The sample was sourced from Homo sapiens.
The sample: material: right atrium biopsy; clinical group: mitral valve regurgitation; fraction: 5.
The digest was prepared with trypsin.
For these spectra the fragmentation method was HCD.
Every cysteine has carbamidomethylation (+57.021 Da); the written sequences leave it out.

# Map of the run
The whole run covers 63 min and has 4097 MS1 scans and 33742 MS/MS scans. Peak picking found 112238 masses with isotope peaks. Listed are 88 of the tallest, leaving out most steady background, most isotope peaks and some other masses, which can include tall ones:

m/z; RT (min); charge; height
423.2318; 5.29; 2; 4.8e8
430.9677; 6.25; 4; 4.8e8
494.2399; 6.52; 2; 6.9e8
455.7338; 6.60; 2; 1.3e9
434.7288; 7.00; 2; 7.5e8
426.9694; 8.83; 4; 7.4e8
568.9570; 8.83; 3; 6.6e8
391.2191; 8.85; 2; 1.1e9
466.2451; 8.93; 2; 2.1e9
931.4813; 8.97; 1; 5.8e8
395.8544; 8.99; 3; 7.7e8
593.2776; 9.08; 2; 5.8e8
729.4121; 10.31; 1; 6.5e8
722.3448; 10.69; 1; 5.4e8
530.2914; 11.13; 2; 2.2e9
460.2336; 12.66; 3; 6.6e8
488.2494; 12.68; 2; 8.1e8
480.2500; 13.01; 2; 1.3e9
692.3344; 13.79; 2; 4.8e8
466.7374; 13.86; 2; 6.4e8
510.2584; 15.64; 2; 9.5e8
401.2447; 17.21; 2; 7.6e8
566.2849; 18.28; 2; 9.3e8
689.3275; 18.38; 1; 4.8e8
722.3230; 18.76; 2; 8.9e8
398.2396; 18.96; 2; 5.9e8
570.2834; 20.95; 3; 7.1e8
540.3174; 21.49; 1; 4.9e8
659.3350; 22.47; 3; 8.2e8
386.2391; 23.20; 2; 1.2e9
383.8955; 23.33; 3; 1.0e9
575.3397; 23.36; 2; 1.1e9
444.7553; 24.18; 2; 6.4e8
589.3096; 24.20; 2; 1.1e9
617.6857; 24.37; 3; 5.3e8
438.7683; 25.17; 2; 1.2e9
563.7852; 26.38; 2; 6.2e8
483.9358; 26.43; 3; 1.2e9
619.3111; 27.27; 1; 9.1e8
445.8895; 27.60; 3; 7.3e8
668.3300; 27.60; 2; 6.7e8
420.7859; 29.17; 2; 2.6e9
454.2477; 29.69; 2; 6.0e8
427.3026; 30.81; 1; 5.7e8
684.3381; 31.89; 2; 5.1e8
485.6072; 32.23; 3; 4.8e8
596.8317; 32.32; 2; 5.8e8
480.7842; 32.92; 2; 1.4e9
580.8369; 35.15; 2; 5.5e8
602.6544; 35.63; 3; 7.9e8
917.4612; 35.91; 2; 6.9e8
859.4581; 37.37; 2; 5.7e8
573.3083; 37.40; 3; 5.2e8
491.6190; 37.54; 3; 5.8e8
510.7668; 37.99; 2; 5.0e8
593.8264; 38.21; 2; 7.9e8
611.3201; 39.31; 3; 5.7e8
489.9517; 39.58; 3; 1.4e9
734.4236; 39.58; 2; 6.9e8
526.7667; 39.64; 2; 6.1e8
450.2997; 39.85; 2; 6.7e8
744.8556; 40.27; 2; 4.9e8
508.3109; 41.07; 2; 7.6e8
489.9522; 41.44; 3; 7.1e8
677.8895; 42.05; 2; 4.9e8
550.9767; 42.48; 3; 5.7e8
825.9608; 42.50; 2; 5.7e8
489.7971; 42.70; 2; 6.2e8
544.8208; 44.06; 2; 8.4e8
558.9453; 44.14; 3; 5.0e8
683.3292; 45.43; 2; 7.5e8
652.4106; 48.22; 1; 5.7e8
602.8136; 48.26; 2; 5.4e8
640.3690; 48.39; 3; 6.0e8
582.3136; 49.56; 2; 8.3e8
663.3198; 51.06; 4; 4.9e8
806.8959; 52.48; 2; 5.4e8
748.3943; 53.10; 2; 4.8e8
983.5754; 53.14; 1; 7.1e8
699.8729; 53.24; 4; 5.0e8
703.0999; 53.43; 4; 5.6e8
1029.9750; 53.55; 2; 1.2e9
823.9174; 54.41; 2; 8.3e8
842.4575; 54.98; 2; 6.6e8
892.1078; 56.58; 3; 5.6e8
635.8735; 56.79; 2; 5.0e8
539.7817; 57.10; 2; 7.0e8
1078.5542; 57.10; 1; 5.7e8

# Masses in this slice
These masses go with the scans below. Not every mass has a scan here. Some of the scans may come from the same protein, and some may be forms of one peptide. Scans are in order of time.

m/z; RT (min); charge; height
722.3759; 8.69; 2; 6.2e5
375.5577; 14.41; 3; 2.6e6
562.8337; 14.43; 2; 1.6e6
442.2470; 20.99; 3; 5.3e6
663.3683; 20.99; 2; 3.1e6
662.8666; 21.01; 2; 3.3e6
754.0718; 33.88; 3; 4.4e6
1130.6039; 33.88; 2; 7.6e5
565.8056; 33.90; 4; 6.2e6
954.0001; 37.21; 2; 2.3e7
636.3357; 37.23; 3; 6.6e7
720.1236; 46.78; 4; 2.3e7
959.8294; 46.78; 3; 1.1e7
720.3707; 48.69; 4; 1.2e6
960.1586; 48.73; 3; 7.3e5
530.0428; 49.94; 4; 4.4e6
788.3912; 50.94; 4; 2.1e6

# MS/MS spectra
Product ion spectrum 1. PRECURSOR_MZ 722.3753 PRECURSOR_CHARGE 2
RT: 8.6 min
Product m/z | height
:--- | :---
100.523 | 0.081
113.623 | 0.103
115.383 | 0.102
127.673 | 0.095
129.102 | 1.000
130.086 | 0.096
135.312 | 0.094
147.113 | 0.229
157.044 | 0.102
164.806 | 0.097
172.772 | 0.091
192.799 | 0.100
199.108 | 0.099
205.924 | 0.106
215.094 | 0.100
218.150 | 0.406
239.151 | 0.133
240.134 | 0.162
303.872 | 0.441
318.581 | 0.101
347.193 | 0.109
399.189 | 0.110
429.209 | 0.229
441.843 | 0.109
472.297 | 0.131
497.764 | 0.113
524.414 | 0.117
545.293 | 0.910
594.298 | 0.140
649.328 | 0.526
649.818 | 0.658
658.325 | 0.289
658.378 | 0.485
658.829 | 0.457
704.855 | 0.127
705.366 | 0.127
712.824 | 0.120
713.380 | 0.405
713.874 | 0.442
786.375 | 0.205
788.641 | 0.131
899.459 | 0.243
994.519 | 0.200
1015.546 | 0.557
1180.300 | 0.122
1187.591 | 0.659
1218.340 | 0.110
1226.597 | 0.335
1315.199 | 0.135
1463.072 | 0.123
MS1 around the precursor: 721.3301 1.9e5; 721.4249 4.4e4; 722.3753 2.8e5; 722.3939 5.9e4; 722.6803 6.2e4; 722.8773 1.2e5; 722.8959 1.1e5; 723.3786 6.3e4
Matches: {"KQGDGGKDLPTEAK": 0.99}
From: Vacuolar protein sorting-associated protein 33A (VPS33A, Q96AX1)
Labelled peaks:
129.10 → y1-H2O
545.29 → y5
1187.59 → y12
649.82 → y13-NH3++
1015.55 → y10
649.33 → b13++
658.38 → y6
658.83 → y13++ M+1
218.15 → y2
1226.60 → b12
658.33 → y13++
899.46 → b9
147.11 → y1
429.21 → b4
786.38 → b8
240.13 → b2-NH3
594.30 → y12++
239.15 → b2-H2O
399.19 → internal PTEA
347.19 → y3
199.11 → internal PT
130.09 → y1-NH3

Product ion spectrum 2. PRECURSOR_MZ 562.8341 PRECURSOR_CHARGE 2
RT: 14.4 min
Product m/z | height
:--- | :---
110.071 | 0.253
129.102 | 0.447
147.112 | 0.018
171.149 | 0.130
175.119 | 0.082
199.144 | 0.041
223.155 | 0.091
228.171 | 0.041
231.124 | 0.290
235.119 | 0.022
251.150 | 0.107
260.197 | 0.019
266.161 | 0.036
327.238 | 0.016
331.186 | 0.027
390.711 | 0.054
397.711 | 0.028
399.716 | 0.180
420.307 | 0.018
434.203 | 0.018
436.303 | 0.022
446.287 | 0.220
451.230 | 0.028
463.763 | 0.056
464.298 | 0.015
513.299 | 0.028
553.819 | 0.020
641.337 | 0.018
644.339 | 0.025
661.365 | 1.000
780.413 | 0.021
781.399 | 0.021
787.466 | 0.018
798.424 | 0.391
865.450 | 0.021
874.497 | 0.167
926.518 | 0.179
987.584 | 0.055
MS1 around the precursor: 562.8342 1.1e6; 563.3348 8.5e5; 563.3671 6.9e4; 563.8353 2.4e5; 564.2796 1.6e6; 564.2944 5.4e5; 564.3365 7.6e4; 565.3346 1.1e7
Matches: {"VVKHPIFER": 0.99}
From: DnaJ homolog subfamily B member 11 (DNAJB11, Q9UBS4)
Labelled peaks:
661.37 → y5
798.42 → y6
110.07 → imm(H)
446.29 → b4-H2O
399.72 → y6++
926.52 → y7
171.15 → a2
175.12 → y1
463.76 → y7++
390.71 → y6-H2O++
228.17 → internal VK
199.14 → b2
266.16 → internal KH
451.23 → y3
513.30 → y8++
331.19 → y5++
644.34 → y5-NH3
436.30 → a4
235.12 → internal HP
780.41 → y6-H2O
781.40 → y6-NH3
434.20 → y3-NH3
327.24 → b3
464.30 → b4

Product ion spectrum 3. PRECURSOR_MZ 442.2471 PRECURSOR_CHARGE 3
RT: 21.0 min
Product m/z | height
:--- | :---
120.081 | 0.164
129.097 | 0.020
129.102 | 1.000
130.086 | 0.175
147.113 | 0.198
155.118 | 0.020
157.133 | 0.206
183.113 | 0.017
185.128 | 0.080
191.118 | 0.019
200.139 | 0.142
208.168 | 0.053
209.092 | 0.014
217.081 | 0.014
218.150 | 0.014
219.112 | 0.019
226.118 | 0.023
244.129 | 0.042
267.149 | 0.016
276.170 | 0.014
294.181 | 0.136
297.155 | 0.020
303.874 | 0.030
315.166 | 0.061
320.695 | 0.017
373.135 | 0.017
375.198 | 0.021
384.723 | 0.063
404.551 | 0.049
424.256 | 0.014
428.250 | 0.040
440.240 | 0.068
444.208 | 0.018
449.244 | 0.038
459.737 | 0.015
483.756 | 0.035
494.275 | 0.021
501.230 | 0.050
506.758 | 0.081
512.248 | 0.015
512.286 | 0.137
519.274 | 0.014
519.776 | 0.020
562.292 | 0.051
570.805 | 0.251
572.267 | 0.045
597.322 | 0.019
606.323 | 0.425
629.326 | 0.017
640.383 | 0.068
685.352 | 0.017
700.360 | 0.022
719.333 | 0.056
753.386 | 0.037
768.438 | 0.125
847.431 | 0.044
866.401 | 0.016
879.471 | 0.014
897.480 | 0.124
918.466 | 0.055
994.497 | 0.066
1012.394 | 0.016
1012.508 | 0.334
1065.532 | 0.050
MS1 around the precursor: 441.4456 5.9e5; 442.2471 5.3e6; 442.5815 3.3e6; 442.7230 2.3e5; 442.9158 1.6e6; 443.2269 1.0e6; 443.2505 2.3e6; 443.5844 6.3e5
Matches: {"IAKDEGAKAFFK": 0.99}
From: ADP/ATP translocase 1 (SLC25A4, P12235)
Labelled peaks:
129.10 → y1-H2O
606.32 → y11++
1012.51 → y9
570.81 → y10++
157.13 → a2
147.11 → y1
130.09 → y1-NH3
120.08 → imm(F)
200.14 → internal AK
512.29 → y4
294.18 → y2
768.44 → y7
897.48 → y8
506.76 → y9++
185.13 → b2
640.38 → y5
440.24 → y8-H2O++
994.50 → y9-H2O
384.72 → y7++
315.17 → internal AKD
562.29 → y10-NH3++
404.55 → y11+++
244.13 → internal KD
428.25 → b4
449.24 → y8++
494.28 → y4-H2O
219.11 → internal AF
191.12 → internal AF-CO
597.32 → y11-H2O++
444.21 → internal AKDE
685.35 → b7
373.14 → internal DEGA
320.70 → y5++
879.47 → y8-H2O
276.17 → y2-H2O

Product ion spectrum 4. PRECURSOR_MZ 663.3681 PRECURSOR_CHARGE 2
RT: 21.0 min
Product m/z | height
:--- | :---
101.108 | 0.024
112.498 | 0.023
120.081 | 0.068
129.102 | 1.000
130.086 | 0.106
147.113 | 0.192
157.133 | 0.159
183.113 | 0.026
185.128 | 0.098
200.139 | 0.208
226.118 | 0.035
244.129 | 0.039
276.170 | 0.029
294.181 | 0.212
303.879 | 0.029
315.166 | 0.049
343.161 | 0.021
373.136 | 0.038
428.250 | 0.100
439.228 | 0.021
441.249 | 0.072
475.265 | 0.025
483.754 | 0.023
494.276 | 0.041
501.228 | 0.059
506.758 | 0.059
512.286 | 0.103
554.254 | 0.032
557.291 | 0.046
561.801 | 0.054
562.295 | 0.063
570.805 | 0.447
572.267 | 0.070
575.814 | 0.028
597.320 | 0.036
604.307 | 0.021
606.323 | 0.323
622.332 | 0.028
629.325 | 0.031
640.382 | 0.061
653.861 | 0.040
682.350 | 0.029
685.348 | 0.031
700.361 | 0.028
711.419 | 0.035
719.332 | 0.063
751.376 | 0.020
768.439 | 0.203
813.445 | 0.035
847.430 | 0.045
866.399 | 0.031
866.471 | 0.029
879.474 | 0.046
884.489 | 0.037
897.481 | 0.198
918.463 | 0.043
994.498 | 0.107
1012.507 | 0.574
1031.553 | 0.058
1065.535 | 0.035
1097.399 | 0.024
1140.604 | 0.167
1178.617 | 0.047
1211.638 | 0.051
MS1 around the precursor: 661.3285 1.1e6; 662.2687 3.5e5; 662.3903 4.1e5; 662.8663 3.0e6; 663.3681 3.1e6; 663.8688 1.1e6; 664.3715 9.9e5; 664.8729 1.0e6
Matches: {"IAKDEGAKAFFK as its M+1 isotope": 0.99}
From: ADP/ATP translocase 1 (SLC25A4, P12235)
Labelled peaks:
129.10 → y1-H2O
1012.51 → y9
570.81 → y10++
606.32 → y11++
294.18 → y2
200.14 → internal AK
768.44 → y7
897.48 → y8
147.11 → y1
1140.60 → y10
157.13 → a2
994.50 → y9-H2O
130.09 → y1-NH3
512.29 → y4
428.25 → b4
185.13 → b2
441.25 → y3
120.08 → imm(F)
562.30 → y10-NH3++
640.38 → y5
506.76 → y9++
1031.55 → b10
561.80 → y10-H2O++
1211.64 → y11
315.17 → internal AKD
1178.62 → b11
879.47 → y8-H2O
557.29 → b5
494.28 → y4-H2O
653.86 → p-H2O++
244.13 → internal KD
373.14 → internal DEGA
884.49 → b9
597.32 → y11-H2O++
711.42 → y6
813.45 → b8
685.35 → b7
276.17 → y2-H2O
866.47 → b9-H2O
101.11 → imm(K)

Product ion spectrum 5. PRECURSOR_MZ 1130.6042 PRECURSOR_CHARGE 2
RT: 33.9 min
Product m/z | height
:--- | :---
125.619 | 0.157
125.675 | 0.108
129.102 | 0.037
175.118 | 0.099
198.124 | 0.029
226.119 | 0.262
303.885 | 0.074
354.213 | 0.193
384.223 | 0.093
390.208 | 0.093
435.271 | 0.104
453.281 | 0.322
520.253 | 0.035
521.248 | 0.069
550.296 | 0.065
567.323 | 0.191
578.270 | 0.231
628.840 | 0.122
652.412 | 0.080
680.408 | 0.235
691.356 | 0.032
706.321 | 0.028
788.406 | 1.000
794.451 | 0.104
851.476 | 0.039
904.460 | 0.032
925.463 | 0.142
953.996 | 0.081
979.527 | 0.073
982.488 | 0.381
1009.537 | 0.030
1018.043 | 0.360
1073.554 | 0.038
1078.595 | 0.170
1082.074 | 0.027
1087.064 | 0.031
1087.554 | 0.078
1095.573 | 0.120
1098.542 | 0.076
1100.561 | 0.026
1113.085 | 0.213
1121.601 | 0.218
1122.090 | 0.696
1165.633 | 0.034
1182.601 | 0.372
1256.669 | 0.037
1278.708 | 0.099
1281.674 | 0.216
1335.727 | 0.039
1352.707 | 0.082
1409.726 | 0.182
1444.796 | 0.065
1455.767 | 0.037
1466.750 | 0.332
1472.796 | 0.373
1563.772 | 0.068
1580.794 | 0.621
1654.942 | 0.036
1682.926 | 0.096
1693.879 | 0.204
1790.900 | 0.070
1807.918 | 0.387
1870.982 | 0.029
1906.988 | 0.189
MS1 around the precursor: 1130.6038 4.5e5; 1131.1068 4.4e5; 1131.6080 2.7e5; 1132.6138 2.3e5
Matches: {"PQKVNINGGAVSLGHPIGMSGAR": 0.99}
From: Acetyl-CoA acetyltransferase, mitochondrial (ACAT1, P24752)
Labelled peaks:
788.41 → y8
1122.09 → p-NH3++
1580.79 → y17
1807.92 → y19
982.49 → y10
1472.80 → b15
1182.60 → y12
1018.04 → y21++
1466.75 → y16
453.28 → b4
226.12 → b2
680.41 → b6
578.27 → y6
1121.60 → p-H2O++
1281.67 → y13
1693.88 → y18
354.21 → b3
567.32 → b5
1906.99 → y20
1409.73 → y15
1078.60 → b11
925.46 → y9
1095.57 → y11
435.27 → b4-H2O
794.45 → b7
175.12 → y1
1278.71 → b13
1682.93 → b17
390.21 → y4
1352.71 → y14
954.00 → y20++
652.41 → a6
979.53 → b10
1790.90 → y19-NH3
521.25 → y5
1563.77 → y17-NH3
550.30 → b5-NH3
1444.80 → a15
851.48 → b8
1335.73 → b14
1073.55 → y22-NH3++
1455.77 → b15-NH3
1654.94 → a17
1165.63 → b12
691.36 → y7
904.46 → y19++
1009.54 → y21-NH3++
1870.98 → b19
198.12 → a2
1082.07 → y22++

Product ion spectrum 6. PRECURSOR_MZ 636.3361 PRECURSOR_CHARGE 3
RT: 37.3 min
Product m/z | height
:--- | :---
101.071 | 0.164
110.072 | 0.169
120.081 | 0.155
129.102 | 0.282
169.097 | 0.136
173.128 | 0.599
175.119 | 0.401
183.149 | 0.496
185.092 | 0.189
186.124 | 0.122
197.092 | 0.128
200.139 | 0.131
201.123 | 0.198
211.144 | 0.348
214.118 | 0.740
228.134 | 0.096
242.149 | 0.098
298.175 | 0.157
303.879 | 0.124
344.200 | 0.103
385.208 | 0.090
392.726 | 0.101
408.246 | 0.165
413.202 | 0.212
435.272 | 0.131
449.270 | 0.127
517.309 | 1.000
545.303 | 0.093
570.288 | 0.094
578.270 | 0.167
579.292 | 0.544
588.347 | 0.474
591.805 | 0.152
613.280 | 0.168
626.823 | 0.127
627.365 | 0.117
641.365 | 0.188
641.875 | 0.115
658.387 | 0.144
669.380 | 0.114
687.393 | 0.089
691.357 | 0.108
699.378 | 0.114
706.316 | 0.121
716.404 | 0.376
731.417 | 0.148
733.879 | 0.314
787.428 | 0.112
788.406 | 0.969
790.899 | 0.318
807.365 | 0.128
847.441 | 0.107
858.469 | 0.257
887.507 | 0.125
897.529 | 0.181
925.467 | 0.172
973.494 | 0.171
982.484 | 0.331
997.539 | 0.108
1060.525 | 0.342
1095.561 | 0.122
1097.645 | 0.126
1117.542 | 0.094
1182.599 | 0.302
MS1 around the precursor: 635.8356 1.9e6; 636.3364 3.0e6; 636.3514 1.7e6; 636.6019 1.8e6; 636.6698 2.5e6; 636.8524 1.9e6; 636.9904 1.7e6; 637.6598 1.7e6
Against scan 5, this peptide measures about 353.21 Da lighter. Recurring here: that scan's y1, y6, y7, y8, y9, y10, y11 and y12. Moved by the same mass: that scan's b5 to 214.12 (b2 here).
Matches: {"VNINGGAVSLGHPIGMSGAR": 0.99}
From: Acetyl-CoA acetyltransferase, mitochondrial (ACAT1, P24752)
Labelled peaks:
788.41 → y8
214.12 → b2
175.12 → y1
982.48 → y10
790.90 → y17++
733.88 → y16++
1182.60 → y12
925.47 → y9
110.07 → imm(H)
578.27 → y6
591.81 → y12++
197.09 → b2-NH3
186.12 → a2
1095.56 → y11
691.36 → y7
847.44 → y18++
228.13 → internal GAV

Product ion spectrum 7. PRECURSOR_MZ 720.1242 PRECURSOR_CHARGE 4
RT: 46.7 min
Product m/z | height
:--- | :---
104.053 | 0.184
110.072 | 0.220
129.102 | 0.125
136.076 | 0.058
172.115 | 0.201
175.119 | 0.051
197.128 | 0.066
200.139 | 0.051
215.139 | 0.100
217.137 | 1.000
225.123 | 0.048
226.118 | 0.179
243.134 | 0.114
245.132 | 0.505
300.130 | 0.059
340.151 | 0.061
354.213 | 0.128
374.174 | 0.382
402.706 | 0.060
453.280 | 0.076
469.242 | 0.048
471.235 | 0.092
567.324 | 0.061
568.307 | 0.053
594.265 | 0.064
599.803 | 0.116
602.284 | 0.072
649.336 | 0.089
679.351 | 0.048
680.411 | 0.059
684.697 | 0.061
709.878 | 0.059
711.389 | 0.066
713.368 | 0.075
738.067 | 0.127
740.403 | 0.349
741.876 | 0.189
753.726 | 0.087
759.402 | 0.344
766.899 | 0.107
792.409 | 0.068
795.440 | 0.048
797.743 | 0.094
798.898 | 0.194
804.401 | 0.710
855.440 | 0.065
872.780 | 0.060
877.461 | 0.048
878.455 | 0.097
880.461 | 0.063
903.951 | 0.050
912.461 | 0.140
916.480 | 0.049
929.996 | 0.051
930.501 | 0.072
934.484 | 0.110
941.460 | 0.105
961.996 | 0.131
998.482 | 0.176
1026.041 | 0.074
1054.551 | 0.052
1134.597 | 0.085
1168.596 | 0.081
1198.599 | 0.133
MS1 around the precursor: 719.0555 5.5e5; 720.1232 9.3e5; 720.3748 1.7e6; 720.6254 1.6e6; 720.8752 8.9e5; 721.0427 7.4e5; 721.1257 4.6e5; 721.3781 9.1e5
Matches: {"MLEIDPQKVNINGGAVSLGHPIGM[+15.9949]SGAR": 0.99}
From: Acetyl-CoA acetyltransferase, mitochondrial (ACAT1, P24752)
Labelled peaks:
217.14 → a2
804.40 → y8
245.13 → b2
374.17 → b3
740.40 → y8-CH4SO
759.40 → y23+++
110.07 → imm(H)
798.90 → y17++
741.88 → y16++
104.05 → imm(M)
226.12 → internal PQ
998.48 → y10
912.46 → y19++
1198.60 → y12
962.00 → y20++
354.21 → internal PQK
599.80 → y12++
243.13 → internal LE
934.48 → y10-CH4SO
766.90 → y17-CH4SO++
941.46 → y9
215.14 → internal LE-CO
878.46 → y26+++
797.74 → y24+++
471.24 → y9++
649.34 → y13++
1134.60 → y12-CH4SO
1168.60 → b10
453.28 → internal PQKV
713.37 → y15++
1026.04 → y21++
930.50 → y20-CH4SO++ M+1
602.28 → b5
855.44 → y18++
594.27 → y6
880.46 → y19-CH4SO++
567.32 → internal PQKVN
402.71 → y8++
709.88 → y16-CH4SO++
680.41 → internal PQKVNI
300.13 → internal NGGA
1054.55 → b9
175.12 → y1
930.00 → y20-CH4SO++
903.95 → y19-NH3++
877.46 → y9-CH4SO
225.12 → internal LE-H2O
469.24 → b4-H2O

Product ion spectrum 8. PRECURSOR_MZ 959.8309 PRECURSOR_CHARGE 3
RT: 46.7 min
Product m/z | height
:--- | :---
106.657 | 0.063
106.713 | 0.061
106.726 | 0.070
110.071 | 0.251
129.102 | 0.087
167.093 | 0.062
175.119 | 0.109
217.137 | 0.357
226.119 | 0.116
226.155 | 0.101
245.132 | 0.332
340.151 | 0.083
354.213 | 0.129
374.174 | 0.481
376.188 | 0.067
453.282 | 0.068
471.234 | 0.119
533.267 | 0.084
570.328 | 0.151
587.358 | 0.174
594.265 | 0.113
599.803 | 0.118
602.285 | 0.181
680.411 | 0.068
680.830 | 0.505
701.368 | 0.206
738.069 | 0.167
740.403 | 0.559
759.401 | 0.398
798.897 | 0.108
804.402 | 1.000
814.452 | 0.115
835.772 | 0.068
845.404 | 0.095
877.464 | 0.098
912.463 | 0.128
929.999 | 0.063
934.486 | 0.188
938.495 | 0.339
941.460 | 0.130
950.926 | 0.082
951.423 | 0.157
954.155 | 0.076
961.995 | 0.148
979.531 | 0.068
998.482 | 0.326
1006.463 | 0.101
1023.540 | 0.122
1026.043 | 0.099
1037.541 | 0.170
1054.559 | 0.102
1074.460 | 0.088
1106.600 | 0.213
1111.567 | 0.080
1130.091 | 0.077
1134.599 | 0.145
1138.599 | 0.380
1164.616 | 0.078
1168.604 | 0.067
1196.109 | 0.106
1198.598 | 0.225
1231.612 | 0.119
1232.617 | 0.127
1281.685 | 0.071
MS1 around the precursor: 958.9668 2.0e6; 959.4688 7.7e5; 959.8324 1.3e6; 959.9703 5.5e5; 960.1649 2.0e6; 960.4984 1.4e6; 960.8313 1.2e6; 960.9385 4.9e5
Same neutral mass as scan 7, in a different charge state and at about the same time. The peaks in common include scan 7's y9++, y10, y12, y12++, y17++, y19++, y20++ and y21++.
Matches: {"MLEIDPQKVNINGGAVSLGHPIGM[+15.9949]SGAR": 0.99}
From: Acetyl-CoA acetyltransferase, mitochondrial (ACAT1, P24752)
Labelled peaks:
804.40 → y8
740.40 → y8-CH4SO
374.17 → b3
1138.60 → y23++
217.14 → a2
938.50 → p-CH4SO+++
245.13 → b2
998.48 → y10
110.07 → imm(H)
1198.60 → y12
1106.60 → y23-CH4SO++
934.49 → y10-CH4SO
602.29 → b5
1037.54 → b20++
962.00 → y20++
1134.60 → y12-CH4SO
941.46 → y9
354.21 → internal PQK
912.46 → y19++
471.23 → y9++
599.80 → y12++
226.12 → internal PQ
594.27 → y6
175.12 → y1
798.90 → y17++
1196.11 → y24++
1054.56 → b9
1026.04 → y21++
877.46 → y9-CH4SO
1111.57 → y11
1130.09 → y23-NH3++
954.16 → p-NH3+++
1281.69 → b11
680.41 → internal PQKVNI
453.28 → internal PQKV
1168.60 → b10
930.00 → y20-CH4SO++

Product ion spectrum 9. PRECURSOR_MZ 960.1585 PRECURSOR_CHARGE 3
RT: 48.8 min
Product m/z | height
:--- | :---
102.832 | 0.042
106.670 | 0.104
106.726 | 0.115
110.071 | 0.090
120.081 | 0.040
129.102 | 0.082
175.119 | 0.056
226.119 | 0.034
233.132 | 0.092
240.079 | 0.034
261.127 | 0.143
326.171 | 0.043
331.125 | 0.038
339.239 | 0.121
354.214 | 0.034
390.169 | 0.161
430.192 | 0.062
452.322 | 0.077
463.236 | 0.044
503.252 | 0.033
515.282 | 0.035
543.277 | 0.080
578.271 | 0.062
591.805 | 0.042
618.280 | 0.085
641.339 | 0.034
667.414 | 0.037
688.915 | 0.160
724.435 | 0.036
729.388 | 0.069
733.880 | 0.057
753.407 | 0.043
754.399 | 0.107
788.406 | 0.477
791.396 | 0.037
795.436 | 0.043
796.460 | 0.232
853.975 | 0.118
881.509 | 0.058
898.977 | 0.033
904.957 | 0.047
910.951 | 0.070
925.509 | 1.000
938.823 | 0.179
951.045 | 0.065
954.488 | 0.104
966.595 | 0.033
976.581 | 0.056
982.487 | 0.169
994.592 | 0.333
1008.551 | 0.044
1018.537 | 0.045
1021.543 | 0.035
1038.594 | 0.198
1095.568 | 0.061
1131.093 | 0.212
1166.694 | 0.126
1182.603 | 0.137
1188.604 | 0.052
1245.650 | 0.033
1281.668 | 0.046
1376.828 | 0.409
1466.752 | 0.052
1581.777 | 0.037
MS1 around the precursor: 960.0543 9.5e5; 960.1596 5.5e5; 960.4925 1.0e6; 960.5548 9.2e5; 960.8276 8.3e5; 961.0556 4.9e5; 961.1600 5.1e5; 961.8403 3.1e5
Compared with scan 5, this peptide measures about 618.26 Da heavier. Recurring here: that scan's y1, y6, y8, y10, y11, y12, y13 and y16.
Matches: {"M[+15.9949]LEIDPQKVNIN[+0.9840]GGAVSLGHPIGMSGAR": 0.99}
From: Acetyl-CoA acetyltransferase, mitochondrial (ACAT1, P24752)
Labelled peaks:
788.41 → y8
1131.09 → y23++
938.82 → p-CH4SO+++
982.49 → y10
390.17 → b3
261.13 → b2
1182.60 → y12
954.49 → y20++
233.13 → a2
110.07 → imm(H)
618.28 → b5
578.27 → y6
1095.57 → y11
733.88 → y16++
175.12 → y1
1466.75 → y16
1188.60 → y24++
904.96 → y19++
1281.67 → y13
1018.54 → y21++
463.24 → y9++
326.17 → b3-CH4SO
591.81 → y12++
1581.78 → y17
791.40 → y17++
354.21 → internal PQK
641.34 → y13++
503.25 → b4

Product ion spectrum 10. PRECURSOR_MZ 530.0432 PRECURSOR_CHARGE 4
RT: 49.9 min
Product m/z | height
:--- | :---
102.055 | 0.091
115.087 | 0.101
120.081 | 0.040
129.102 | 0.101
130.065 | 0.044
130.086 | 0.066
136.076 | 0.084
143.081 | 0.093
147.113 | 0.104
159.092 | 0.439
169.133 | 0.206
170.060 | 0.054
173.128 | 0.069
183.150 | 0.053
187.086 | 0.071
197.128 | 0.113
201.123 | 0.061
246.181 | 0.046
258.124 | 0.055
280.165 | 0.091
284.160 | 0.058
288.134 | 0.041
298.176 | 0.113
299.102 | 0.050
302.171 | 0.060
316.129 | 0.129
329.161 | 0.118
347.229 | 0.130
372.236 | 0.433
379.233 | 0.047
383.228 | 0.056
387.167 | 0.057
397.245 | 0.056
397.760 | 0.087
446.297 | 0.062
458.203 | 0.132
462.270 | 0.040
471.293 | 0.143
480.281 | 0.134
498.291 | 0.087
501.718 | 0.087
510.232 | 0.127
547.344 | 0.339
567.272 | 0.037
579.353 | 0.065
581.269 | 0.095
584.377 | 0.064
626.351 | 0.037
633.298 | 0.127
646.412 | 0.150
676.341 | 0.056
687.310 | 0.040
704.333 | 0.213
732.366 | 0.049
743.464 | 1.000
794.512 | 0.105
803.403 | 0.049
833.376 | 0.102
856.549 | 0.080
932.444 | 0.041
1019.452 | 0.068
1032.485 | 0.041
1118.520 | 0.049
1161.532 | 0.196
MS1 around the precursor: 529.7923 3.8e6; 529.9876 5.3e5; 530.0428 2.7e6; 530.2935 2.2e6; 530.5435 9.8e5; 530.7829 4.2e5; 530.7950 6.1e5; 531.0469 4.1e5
Matches: {"AAWEAGKFGNEVIPVTVTVK as its M+1 isotope": 0.99}
From: Acetyl-CoA acetyltransferase, mitochondrial (ACAT1, P24752)
Labelled peaks:
743.46 → y7
159.09 → imm(W)
372.24 → y7++
547.34 → y5
169.13 → internal PV-CO
1161.53 → b11
646.41 → y6
458.20 → b4
347.23 → y3
316.13 → internal WE
329.16 → b3
298.18 → internal PVT
197.13 → internal PV
147.11 → y1
129.10 → y1-H2O
115.09 → a2
581.27 → b11++
143.08 → b2
280.17 → internal PVT-H2O
102.06 → imm(E)
498.29 → internal PVTVT
856.55 → y8
173.13 → internal VT-CO
130.09 → y1-NH3
446.30 → y4
201.12 → internal VT
302.17 → internal TVT
284.16 → internal TVT-H2O
387.17 → internal AWE
397.25 → internal PVTV
258.12 → internal AW
246.18 → y2
1032.49 → b10
288.13 → internal WE-CO
120.08 → imm(F)

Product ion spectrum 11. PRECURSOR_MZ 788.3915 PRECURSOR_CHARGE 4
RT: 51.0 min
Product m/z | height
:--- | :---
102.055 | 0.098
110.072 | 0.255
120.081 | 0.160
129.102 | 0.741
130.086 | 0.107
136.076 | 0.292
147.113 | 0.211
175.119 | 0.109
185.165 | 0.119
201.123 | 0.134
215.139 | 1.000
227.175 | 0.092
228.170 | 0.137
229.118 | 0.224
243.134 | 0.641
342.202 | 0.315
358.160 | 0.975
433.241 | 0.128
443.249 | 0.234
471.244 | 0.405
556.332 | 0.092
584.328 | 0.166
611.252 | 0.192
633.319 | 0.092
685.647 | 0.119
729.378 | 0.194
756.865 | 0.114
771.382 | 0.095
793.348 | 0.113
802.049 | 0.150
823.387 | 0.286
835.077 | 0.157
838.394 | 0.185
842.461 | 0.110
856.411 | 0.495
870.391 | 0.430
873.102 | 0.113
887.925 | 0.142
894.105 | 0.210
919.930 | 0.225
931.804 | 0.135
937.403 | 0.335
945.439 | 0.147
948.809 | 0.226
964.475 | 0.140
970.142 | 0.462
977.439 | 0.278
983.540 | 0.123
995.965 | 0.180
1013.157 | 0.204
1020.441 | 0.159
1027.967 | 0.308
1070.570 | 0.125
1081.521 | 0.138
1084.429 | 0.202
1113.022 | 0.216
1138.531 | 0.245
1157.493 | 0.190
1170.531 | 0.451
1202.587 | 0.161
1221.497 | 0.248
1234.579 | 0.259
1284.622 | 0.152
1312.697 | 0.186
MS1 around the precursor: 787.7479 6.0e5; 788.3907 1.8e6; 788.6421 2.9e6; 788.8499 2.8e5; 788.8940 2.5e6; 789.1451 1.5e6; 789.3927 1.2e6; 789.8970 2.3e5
Matches: {"LEDLIVKDGLTDVYNKIHM[+15.9949]GSCAENTAK": 0.99}
From: Acetyl-CoA acetyltransferase, mitochondrial (ACAT1, P24752)
Labelled peaks:
215.14 → a2
358.16 → b3
129.10 → y1-H2O
243.13 → b2
856.41 → y23+++
970.14 → y26+++
1170.53 → y21++
870.39 → y15++
471.24 → b4
937.40 → y9
342.20 → internal DLI
1027.97 → y18++
136.08 → imm(Y)
823.39 → y22+++
977.44 → y17++
1234.58 → y22++
110.07 → imm(H)
1221.50 → y11
1138.53 → y21-CH4SO++
443.25 → a4
919.93 → y16++
229.12 → internal DL
1113.02 → y20++
147.11 → y1
894.11 → y24+++
1013.16 → y27+++
1084.43 → y10
611.25 → y11++
1157.49 → y11-CH4SO
1312.70 → b12
838.39 → y15-CH4SO++
995.97 → y18-CH4SO++
584.33 → b5
1202.59 → y22-CH4SO++
1020.44 → y10-CH4SO
945.44 → y17-CH4SO++
887.93 → y16-CH4SO++
228.17 → internal VK
931.80 → y25+++
201.12 → y2-NH3
433.24 → y4
983.54 → b9
685.65 → y18+++
793.35 → y7
130.09 → y1-NH3
102.06 → imm(E)
227.18 → internal LI
633.32 → y6
556.33 → a5

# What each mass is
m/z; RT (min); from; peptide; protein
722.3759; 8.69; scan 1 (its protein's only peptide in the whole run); KQGDGGKDLPTEAK; VPS33A (rests on one peptide)
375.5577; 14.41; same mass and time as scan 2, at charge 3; VVKHPIFER; DNAJB11
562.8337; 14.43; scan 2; VVKHPIFER; DNAJB11
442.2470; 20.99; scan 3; IAKDEGAKAFFK; SLC25A4
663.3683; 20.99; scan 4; IAKDEGAKAFFK as its M+1 isotope; SLC25A4
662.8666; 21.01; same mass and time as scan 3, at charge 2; IAKDEGAKAFFK; SLC25A4
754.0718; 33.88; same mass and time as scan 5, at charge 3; PQKVNINGGAVSLGHPIGMSGAR; ACAT1
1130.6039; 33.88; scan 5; PQKVNINGGAVSLGHPIGMSGAR; ACAT1
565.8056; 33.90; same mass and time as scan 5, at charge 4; PQKVNINGGAVSLGHPIGMSGAR; ACAT1
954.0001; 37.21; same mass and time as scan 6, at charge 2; VNINGGAVSLGHPIGMSGAR; ACAT1
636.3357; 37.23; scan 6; VNINGGAVSLGHPIGMSGAR; ACAT1
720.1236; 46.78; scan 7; MLEIDPQKVNINGGAVSLGHPIGM[+15.9949]SGAR; ACAT1
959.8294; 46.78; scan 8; MLEIDPQKVNINGGAVSLGHPIGM[+15.9949]SGAR; ACAT1
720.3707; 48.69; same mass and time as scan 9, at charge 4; M[+15.9949]LEIDPQKVNIN[+0.9840]GGAVSLGHPIGMSGAR; ACAT1
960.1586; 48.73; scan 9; M[+15.9949]LEIDPQKVNIN[+0.9840]GGAVSLGHPIGMSGAR; ACAT1
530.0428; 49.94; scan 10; AAWEAGKFGNEVIPVTVTVK as its M+1 isotope; ACAT1
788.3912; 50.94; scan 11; LEDLIVKDGLTDVYNKIHM[+15.9949]GSCAENTAK; ACAT1

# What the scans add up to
- Scans 5, 6, 7, 8, 9, 10 and 11: 5 peptides of Acetyl-CoA acetyltransferase, mitochondrial (ACAT1, P24752). These scans cover residues 175-202, 224-243 and 366-393 of its 427 residues.